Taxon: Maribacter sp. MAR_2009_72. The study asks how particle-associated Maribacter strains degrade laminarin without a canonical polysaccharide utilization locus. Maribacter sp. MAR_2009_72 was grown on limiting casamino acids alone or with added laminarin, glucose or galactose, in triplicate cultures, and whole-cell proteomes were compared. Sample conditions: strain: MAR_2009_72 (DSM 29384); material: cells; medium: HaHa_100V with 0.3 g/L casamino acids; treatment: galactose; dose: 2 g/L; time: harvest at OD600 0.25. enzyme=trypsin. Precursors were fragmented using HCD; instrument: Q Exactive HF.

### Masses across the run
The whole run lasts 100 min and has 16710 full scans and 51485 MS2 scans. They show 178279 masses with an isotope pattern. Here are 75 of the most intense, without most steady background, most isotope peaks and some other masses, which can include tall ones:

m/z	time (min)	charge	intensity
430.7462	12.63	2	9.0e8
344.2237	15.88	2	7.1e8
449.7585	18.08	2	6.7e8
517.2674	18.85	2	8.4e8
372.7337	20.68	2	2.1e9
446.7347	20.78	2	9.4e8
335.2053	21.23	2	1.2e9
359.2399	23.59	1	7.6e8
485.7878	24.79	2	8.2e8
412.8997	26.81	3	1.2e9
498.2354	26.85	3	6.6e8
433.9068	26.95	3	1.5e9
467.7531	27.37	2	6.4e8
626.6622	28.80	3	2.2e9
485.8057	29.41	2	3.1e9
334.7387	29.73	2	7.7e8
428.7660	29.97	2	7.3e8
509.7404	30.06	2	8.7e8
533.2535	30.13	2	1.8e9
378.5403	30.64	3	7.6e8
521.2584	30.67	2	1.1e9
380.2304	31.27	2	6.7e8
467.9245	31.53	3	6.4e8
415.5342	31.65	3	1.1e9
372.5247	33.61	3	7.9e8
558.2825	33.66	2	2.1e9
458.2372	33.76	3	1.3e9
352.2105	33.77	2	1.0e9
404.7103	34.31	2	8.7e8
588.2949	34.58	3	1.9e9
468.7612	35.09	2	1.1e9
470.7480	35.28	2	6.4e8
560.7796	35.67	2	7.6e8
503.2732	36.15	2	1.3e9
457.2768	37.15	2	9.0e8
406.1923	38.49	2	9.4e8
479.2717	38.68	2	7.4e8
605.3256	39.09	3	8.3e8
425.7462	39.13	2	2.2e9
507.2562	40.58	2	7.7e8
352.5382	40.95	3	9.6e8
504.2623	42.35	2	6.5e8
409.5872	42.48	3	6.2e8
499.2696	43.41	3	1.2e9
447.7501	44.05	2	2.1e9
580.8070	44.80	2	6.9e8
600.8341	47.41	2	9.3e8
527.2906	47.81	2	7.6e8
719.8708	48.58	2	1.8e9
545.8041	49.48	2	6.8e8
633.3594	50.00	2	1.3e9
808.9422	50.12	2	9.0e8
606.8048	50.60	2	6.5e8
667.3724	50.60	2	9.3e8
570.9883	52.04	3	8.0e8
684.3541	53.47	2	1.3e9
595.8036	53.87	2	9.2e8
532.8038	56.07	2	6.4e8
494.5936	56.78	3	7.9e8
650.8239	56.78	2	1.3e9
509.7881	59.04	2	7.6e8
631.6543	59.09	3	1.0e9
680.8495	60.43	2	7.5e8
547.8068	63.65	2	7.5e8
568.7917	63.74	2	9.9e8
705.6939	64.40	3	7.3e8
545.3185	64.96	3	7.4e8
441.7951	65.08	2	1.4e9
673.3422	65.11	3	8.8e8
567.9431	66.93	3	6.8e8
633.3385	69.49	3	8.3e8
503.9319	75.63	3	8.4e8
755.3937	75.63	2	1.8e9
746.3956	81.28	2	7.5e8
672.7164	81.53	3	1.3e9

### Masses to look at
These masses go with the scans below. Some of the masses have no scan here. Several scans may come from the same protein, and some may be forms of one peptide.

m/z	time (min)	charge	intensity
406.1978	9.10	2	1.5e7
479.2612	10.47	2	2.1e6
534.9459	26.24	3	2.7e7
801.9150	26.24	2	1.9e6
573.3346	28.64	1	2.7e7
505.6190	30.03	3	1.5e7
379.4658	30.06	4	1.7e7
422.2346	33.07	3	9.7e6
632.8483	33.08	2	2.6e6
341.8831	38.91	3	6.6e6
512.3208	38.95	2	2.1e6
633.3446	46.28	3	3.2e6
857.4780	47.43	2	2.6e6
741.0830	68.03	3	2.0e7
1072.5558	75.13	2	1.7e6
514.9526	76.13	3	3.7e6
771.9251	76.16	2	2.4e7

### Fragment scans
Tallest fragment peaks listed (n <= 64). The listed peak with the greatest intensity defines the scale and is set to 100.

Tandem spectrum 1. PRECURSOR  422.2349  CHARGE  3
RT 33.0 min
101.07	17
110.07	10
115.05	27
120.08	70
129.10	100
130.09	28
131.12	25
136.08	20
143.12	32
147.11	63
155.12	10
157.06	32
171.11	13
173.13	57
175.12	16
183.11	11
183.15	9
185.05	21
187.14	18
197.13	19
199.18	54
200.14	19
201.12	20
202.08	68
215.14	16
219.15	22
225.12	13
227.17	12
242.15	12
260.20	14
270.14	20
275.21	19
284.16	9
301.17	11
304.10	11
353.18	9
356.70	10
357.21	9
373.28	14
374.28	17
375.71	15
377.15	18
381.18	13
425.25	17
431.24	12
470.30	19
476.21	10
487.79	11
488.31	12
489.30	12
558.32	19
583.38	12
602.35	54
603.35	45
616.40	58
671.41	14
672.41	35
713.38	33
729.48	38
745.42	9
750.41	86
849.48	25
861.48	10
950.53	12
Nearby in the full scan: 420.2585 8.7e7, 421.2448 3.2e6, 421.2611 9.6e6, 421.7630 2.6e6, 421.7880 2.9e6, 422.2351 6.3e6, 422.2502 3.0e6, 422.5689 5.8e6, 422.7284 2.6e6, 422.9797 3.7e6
Fragment annotation:
ion	m/z
y1	147.11
y2	275.21
y3	374.28
y4	489.30
y5	603.35
y6	750.41
y6++	375.71
y7	849.48
y7++	425.25
y8	950.53
b2	202.08
y1-H2O	129.10
y1-NH3	130.09
b2-NH3	185.05
FND internal	377.15
VFND internal	476.21
imm. F	120.08
Peptide: SNLTVFNDVKK, 99%

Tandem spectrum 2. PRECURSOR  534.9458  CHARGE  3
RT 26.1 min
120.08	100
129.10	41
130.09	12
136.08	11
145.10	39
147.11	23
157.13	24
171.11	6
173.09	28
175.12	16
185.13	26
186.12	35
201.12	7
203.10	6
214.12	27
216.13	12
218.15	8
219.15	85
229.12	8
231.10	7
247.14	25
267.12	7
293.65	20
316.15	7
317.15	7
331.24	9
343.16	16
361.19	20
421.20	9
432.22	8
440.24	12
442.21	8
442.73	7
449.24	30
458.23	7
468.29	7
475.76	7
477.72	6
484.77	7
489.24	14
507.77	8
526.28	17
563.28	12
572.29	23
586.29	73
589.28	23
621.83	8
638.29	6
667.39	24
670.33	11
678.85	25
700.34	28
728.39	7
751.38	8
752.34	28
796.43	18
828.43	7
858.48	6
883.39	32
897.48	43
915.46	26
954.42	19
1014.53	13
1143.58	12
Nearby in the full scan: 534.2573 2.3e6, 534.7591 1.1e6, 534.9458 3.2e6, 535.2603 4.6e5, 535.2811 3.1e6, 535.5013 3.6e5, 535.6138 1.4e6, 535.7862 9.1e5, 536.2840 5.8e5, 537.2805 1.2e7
Fragment annotation:
ion	m/z
y1	147.11
y6	432.22
y7	489.24
y8	586.29
y8++	293.65
y9	700.34
y10	828.43
y11	915.46
y11++	458.23
y12	1014.53
y12++	507.77
y13	1143.58
y13++	572.29
y14++	621.83
y15++	678.85
b2	247.14
b3	361.19
y1-H2O	129.10
y1-NH3	130.09
y2-H2O	186.12
y13-H2O++	563.28
y15-NH3++	670.33
a2	219.15
VE-CO internal	201.12
VN internal	214.12
SK internal	216.13
VE internal	229.12
NVE internal	343.16
imm. F	120.08
Peptide: FVNVEVSKNPGGGGGGK, 99%
Likely interfering peptide: IAMYNYHR/2 at m/z 534.26, with y1 175.12, b2 185.13, y4 589.28, y5 752.34, y6 883.39, y7 954.42

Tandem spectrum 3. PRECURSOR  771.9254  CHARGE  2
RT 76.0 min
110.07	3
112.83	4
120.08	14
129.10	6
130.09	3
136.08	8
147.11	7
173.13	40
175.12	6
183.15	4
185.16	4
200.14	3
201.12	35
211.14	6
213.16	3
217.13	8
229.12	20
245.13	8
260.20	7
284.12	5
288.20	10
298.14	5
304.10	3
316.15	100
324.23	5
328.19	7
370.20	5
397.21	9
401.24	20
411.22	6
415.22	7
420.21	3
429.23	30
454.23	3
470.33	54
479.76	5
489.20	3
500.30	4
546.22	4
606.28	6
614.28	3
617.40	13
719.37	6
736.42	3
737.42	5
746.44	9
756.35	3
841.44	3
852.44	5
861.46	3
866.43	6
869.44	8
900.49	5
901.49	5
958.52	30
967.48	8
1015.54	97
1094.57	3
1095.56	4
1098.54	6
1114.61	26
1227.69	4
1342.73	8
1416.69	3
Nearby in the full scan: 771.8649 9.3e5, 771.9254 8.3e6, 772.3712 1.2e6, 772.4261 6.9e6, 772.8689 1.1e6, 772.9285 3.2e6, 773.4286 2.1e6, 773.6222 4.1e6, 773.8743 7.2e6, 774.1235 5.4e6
Fragment annotation:
ion	m/z
y1	147.11
y2	260.20
y4	470.33
y5	617.40
y6	746.44
y7	861.46
y8	958.52
y8++	479.76
y9	1015.54
y10	1114.61
y11	1227.69
y12	1342.73
b2	201.12
b3	316.15
b4	429.23
y1-H2O	129.10
y1-NH3	130.09
b3-H2O	298.14
b4-H2O	411.22
a2	173.13
a4	401.24
PL-CO internal	183.15
LV-CO internal	185.16
PL internal	211.14
LV internal	213.16
FP-CO internal	217.13
ID internal	229.12
FP internal	245.13
PLL internal	324.23
DLV internal	328.19
PDEF internal	489.20
imm. F	120.08
Peptide: SIDLVGPDEFPLLK, 99%

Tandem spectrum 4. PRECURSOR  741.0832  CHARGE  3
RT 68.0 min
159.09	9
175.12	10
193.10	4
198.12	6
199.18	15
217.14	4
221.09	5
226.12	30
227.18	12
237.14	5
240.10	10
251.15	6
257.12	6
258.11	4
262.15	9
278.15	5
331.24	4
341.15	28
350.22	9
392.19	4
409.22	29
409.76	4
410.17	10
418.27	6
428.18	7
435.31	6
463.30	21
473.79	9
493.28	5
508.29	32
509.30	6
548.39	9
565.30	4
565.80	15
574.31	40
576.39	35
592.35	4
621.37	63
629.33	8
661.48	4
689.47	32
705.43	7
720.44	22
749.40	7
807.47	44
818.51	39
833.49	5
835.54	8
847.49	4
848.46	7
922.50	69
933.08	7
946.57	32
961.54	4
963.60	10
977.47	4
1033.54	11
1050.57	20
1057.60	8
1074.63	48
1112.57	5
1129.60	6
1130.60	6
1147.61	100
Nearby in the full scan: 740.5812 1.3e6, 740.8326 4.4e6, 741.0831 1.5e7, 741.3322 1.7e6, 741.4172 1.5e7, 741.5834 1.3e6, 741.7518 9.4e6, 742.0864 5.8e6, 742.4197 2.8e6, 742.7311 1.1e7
Fragment annotation:
ion	m/z
y1	175.12
y2	262.15
y3	409.22
y4	508.29
y5	621.37
y6	720.44
y7	807.47
y8	922.50
y10	1147.61
y10++	574.31
b2	227.18
b4	463.30
b5	576.39
b6	689.47
b7	818.51
b7++	409.76
b8	946.57
b8++	473.79
b9	1074.63
y3-NH3	392.19
y9-NH3	1033.54
y10-H2O	1129.60
y10-NH3	1130.60
y10-H2O++	565.30
y10-NH3++	565.80
y11-H2O++	629.33
b9-NH3	1057.60
a2	199.18
a4	435.31
a5	548.39
a6	661.48
QP-CO internal	198.12
QP internal	226.12
VH internal	237.14
EQ-H2O internal	240.10
HL internal	251.15
QQ internal	257.12
EQ internal	258.11
PQD internal	341.15
LVH internal	350.22
PQDS internal	428.18
HLLE internal	493.28
Peptide: LLVHLLEQQPQDSVLVFSR, 99%

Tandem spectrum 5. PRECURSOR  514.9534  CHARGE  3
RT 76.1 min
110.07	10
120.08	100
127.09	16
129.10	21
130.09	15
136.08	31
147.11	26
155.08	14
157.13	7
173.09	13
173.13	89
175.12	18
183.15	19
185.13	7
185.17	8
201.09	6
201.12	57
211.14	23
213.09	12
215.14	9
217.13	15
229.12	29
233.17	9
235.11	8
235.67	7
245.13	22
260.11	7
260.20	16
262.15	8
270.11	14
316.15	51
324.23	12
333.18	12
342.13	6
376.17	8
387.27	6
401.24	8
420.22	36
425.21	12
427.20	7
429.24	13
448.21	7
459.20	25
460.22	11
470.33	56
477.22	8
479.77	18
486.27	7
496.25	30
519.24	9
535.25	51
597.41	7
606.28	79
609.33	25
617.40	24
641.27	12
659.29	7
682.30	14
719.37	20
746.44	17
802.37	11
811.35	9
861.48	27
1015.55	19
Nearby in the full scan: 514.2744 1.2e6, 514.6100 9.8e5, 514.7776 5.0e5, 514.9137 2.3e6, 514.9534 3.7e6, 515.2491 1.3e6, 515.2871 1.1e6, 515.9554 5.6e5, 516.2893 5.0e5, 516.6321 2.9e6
Same neutral mass as scan 3, in a different charge state and at about the same time. Shared peaks include scan 3's y1, y2, y4, y5, y6, y7, y8++ and y9.
Fragment annotation:
ion	m/z
y1	147.11
y2	260.20
y4	470.33
y4++	235.67
y5	617.40
y6	746.44
y7	861.48
y8++	479.77
y9	1015.55
b2	201.12
b3	316.15
b4	429.24
y1-H2O	129.10
y1-NH3	130.09
a2	173.13
a4	401.24
GP-CO internal	127.09
GP internal	155.08
PL-CO internal	183.15
PL internal	211.14
PD internal	213.09
FP-CO internal	217.13
ID internal	229.12
FP internal	245.13
GPD internal	270.11
PLL internal	324.23
PDE internal	342.13
imm. F	120.08
Peptide: SIDLVGPDEFPLLK, 99%
Likely interfering peptide: EAPFMTFLADSTGR/3 at m/z 514.91, with y1 175.12, b2 201.09, y4 420.22, y5 535.25, y6 606.28, y7 719.37

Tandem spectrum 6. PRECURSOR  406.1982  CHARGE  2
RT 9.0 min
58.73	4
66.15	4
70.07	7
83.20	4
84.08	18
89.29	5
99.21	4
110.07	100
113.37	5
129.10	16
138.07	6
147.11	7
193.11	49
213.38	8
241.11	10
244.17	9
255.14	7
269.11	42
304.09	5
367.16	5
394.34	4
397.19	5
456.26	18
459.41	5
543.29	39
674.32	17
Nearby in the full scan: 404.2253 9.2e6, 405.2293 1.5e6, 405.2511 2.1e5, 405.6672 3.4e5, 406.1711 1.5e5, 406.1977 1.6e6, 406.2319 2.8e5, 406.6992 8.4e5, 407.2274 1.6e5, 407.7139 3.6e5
Fragment annotation:
ion	m/z
y4	456.26
y5	543.29
y6	674.32
b2	269.11
y2-NH3	255.14
a2	241.11
parent-H2O++	397.19
imm. P	70.07
imm. H	110.07
Peptide: HMSPSPR, 95%

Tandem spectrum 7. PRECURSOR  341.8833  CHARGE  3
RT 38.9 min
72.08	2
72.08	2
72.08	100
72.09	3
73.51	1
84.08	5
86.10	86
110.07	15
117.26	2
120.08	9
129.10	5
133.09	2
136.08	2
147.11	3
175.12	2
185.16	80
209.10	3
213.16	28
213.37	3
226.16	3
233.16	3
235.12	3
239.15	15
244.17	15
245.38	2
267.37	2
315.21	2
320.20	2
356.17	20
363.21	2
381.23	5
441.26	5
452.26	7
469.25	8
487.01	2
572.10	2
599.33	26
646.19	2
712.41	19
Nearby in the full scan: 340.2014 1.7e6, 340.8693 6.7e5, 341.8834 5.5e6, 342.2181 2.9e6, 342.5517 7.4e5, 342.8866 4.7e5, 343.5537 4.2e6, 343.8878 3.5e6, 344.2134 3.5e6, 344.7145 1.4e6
Fragment annotation:
ion	m/z
y1	147.11
y2	244.17
y3	381.23
y4	452.26
y5	599.33
y6	712.41
b2	213.16
y1-H2O	129.10
y2-H2O	226.16
y3-H2O	363.21
a2	185.16
AH internal	209.10
HP internal	235.12
FAH internal	356.17
LFAH internal	469.25
imm. V	72.08
imm. K-NH3	84.08
imm. L/I	86.10
imm. H	110.07
imm. F	120.08
Peptide: VLVLFAHPK, 99%
Protein: Glutathione-regulated potassium-efflux system ancillary protein KefG (SAMN05192545_1360, A0ABY0UBV8, Maribacter dokdonensis)

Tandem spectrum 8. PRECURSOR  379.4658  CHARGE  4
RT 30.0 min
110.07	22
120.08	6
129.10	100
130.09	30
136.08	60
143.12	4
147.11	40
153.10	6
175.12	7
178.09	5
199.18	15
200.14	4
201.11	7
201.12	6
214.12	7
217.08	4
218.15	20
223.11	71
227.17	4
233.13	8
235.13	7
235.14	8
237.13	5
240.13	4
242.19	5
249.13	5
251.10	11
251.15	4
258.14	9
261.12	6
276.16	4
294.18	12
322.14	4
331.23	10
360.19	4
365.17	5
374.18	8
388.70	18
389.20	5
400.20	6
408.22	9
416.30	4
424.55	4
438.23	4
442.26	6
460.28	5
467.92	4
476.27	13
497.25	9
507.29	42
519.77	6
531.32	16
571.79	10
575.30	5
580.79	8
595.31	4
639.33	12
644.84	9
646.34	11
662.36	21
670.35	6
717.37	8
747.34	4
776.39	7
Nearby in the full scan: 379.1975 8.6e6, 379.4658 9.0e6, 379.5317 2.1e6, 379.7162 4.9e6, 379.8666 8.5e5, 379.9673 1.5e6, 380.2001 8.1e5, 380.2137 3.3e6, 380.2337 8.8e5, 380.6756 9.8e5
Fragment annotation:
ion	m/z
y1	147.11
y2	218.15
y3	331.23
y4	460.28
y5	575.30
y6	646.34
y7	717.37
y11++	580.79
y12++	644.84
y13+++	467.92
b2	227.17
y1-H2O	129.10
y1-NH3	130.09
y2-H2O	200.14
y2-NH3	201.12
y4-H2O	442.26
y11-H2O++	571.79
a2	199.18
Peptide: IIKEADKAADELAK, 99%

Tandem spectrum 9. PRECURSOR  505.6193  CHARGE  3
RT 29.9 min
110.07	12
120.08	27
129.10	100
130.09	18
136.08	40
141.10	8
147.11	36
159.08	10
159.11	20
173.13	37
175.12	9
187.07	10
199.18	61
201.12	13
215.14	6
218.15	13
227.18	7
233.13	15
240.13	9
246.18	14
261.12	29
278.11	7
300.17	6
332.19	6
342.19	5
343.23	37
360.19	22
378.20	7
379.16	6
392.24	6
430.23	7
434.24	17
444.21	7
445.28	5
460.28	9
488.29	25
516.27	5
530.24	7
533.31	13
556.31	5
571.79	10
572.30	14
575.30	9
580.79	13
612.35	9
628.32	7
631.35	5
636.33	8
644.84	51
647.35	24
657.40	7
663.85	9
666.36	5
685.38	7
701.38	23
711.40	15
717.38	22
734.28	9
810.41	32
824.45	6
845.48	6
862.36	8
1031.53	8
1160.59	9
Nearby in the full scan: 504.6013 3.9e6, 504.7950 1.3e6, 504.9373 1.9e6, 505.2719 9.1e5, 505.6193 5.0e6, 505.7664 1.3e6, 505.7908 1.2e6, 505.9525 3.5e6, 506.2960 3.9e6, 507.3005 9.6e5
The same neutral mass as scan 8, in a different charge state and at about the same time. Recurring here: that scan's b2, y1, y2, y4, y5, y7, y11++ and y12++.
Fragment annotation:
ion	m/z
y1	147.11
y2	218.15
y4	460.28
y5	575.30
y7	717.38
y8	845.48
y10	1031.53
y10++	516.27
y11	1160.59
y11++	580.79
y12++	644.84
y12+++	430.23
y13++	701.38
b2	227.18
y1-H2O	129.10
y1-NH3	130.09
y2-NH3	201.12
y6-H2O	628.32
y11-H2O++	571.79
y12-NH3++	636.33
a2	199.18
Peptide: IIKEADKAADELAK, 99%
Likely interfering peptide: SLYNVSATR/2 at m/z 505.77, with y1 175.12, y4 434.24, y5 533.31, y6 647.35, y7 810.41

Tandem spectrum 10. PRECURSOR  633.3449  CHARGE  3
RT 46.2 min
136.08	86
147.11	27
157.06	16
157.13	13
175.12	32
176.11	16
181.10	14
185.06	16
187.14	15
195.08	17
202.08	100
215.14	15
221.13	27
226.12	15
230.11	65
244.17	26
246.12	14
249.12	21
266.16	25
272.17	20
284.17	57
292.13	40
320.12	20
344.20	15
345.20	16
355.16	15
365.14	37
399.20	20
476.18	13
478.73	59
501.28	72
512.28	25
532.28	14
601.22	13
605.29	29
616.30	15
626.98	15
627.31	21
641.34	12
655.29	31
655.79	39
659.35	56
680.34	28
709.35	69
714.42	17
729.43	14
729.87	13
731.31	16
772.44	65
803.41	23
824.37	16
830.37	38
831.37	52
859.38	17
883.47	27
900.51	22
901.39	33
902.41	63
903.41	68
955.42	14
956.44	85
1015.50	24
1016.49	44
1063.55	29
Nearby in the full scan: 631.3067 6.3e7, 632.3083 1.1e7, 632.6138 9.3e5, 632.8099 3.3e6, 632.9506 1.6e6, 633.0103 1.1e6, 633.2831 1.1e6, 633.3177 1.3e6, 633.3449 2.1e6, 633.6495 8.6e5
Fragment annotation:
ion	m/z
y1	175.12
y4	501.28
y5	616.30
y7	859.38
y8	956.44
y8++	478.73
b6-NH3	714.42
imm. Y	136.08
Peptide: QKVIYVPLPQDDPTQR via the M+1 peak, 75%

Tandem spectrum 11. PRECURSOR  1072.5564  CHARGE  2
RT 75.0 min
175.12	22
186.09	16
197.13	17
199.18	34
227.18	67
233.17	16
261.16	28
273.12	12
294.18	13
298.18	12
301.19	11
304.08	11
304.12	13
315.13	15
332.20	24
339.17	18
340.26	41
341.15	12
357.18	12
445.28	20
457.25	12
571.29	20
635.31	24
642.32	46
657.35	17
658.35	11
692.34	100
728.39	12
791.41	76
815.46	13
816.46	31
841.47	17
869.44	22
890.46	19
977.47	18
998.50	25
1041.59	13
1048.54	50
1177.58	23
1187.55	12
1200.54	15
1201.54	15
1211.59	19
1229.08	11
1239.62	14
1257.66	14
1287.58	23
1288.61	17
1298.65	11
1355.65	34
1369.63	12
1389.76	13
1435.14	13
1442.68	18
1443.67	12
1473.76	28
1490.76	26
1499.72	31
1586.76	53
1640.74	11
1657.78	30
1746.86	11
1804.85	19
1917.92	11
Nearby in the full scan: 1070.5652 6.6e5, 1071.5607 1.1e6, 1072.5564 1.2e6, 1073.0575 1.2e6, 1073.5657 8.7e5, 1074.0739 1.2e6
Fragment annotation:
ion	m/z
y2	294.18
y3	457.25
y4	571.29
y5	642.32
y7	869.44
y8	998.50
y10	1211.59
y11	1298.65
y12	1355.65
y13	1442.68
y14	1499.72
y15	1586.76
y16	1657.78
y17	1804.85
y18	1917.92
b2	227.18
b3	340.26
y16-NH3	1640.74
b13-H2O	1257.66
a2	199.18
LFA internal	332.20
ENI-H2O internal	339.17
ENI internal	357.18
ILFA internal	445.28
Peptide: IILFASGSGSNVENIANYFK, 99%
Protein: Phosphoribosylglycinamide formyltransferase (purN, A0A1H4KMB7, Maribacter dokdonensis)

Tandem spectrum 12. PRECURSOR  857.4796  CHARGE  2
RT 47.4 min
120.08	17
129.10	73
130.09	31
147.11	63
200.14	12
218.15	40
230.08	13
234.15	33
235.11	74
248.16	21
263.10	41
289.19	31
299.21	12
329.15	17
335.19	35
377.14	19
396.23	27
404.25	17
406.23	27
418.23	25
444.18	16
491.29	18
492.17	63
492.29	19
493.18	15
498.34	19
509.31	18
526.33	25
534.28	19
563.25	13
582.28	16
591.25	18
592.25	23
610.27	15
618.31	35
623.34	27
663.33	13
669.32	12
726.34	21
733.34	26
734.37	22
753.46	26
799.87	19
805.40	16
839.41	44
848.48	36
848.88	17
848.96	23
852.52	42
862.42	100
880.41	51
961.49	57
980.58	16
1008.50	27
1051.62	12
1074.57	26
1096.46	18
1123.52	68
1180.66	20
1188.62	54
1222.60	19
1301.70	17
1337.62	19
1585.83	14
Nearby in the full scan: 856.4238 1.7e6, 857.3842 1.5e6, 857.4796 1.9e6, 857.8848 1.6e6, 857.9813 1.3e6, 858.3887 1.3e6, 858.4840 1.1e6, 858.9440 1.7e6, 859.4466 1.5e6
Fragment annotation:
ion	m/z
y1	147.11
y2	234.15
y3	335.19
y4	406.23
y5	534.28
y6	663.33
y7	734.37
y8	805.40
y9	862.42
y10	961.49
y11	1074.57
y12	1188.62
y13	1301.70
y16	1585.83
b3	299.21
b5	526.33
b7	753.46
b8	852.52
b10	980.58
b11	1051.62
b12	1180.66
y1-H2O	129.10
y1-NH3	130.09
b4-NH3	396.23
b5-NH3	509.31
a5	498.34
parent-H2O++	848.48
parent-NH3++	848.96
AEQ internal	329.15
Peptide: KGLNINLVGAAEQATSK, 99%

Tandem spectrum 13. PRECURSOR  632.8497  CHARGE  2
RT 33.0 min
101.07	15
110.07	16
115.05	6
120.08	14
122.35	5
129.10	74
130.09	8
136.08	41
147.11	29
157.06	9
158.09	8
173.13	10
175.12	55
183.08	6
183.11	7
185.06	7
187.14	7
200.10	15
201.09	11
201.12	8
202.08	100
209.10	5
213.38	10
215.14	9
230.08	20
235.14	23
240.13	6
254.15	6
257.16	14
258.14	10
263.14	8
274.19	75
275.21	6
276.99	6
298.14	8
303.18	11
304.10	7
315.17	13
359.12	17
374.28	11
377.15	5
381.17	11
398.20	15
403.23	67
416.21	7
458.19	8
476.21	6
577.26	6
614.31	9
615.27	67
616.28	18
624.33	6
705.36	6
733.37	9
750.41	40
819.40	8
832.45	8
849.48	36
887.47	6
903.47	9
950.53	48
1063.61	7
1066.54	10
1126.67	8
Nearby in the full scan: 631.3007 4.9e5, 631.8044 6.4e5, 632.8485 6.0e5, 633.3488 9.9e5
The same neutral mass as scan 1, at another charge and at about the same time. Recurring here: that scan's b2, y1, y2, y3, y6, y7 and y8.
Fragment annotation:
ion	m/z
y1	147.11
y2	275.21
y3	374.28
y6	750.41
y7	849.48
y8	950.53
y9	1063.61
b2	202.08
b3	315.17
b4	416.21
y1-H2O	129.10
y1-NH3	130.09
y7-NH3	832.45
b2-NH3	185.06
b3-NH3	298.14
b4-H2O	398.20
parent-NH3++	624.33
VFND internal	476.21
imm. F	120.08
Peptide: SNLTVFNDVKK, 99%

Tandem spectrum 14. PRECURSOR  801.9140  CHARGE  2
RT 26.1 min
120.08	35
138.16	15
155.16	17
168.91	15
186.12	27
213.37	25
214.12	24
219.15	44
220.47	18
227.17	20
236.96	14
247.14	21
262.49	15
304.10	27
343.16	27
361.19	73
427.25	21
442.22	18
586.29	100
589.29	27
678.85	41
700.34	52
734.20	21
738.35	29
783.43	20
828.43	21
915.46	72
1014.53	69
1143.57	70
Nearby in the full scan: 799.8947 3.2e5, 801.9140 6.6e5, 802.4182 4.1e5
The same neutral mass as scan 2, in a different charge state and at about the same time. Shared peaks include scan 2's b3, y8, y9, y10, y11, y12, y13 and y15++.
Fragment annotation:
ion	m/z
y8	586.29
y9	700.34
y10	828.43
y11	915.46
y12	1014.53
y13	1143.57
y15++	678.85
b2	247.14
b3	361.19
b5	589.29
y2-H2O	186.12
a2	219.15
VN internal	214.12
NVE internal	343.16
imm. F	120.08
Peptide: FVNVEVSKNPGGGGGGK, 99%

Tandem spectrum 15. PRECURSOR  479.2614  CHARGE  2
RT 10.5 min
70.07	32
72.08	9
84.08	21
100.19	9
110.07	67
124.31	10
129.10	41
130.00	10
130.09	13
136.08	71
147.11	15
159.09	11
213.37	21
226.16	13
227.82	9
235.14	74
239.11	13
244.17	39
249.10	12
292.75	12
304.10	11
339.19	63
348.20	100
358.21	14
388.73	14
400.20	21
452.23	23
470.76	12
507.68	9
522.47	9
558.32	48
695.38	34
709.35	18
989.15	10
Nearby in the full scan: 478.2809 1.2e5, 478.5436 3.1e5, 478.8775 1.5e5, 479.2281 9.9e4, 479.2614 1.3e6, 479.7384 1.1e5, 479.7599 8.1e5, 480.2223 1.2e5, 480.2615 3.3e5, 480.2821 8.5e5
Fragment annotation:
ion	m/z
y1	147.11
y2	244.17
y3	358.21
y5	558.32
y6	695.38
y6++	348.20
b3	400.20
y1-H2O	129.10
y1-NH3	130.09
y2-H2O	226.16
y6-H2O++	339.19
y7-H2O++	388.73
a2	235.14
HT internal	239.11
HTVN internal	452.23
imm. P	70.07
imm. V	72.08
imm. K-NH3	84.08
imm. H	110.07
imm. Y	136.08
Peptide: YVHTVNPK, 99%
Protein: FAD:protein FMN transferase (SAMN05192545_0400, A0ABY0U1H1, Maribacter dokdonensis)

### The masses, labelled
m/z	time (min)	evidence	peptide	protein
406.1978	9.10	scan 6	HMSPSPR	-
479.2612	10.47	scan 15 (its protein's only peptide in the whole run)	YVHTVNPK	FAD:protein FMN transferase (A0ABY0U1H1) (rests on one peptide)
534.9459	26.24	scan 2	FVNVEVSKNPGGGGGGK	-
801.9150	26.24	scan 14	FVNVEVSKNPGGGGGGK	-
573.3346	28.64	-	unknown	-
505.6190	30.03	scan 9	IIKEADKAADELAK	-
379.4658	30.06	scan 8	IIKEADKAADELAK	-
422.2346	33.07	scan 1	SNLTVFNDVKK	-
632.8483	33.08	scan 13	SNLTVFNDVKK	-
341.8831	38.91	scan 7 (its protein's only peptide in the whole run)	VLVLFAHPK	Glutathione-regulated potassium-efflux system ancillary protein KefG (A0ABY0UBV8) (rests on one peptide)
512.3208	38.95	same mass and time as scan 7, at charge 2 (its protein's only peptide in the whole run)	VLVLFAHPK	Glutathione-regulated potassium-efflux system ancillary protein KefG (A0ABY0UBV8) (rests on one peptide)
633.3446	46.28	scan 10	QKVIYVPLPQDDPTQR via the M+1 peak (uncertain)	-
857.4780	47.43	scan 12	KGLNINLVGAAEQATSK	-
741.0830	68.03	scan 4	LLVHLLEQQPQDSVLVFSR	-
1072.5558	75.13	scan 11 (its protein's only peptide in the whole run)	IILFASGSGSNVENIANYFK	purN (rests on one peptide)
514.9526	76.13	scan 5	SIDLVGPDEFPLLK	-
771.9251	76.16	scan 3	SIDLVGPDEFPLLK	-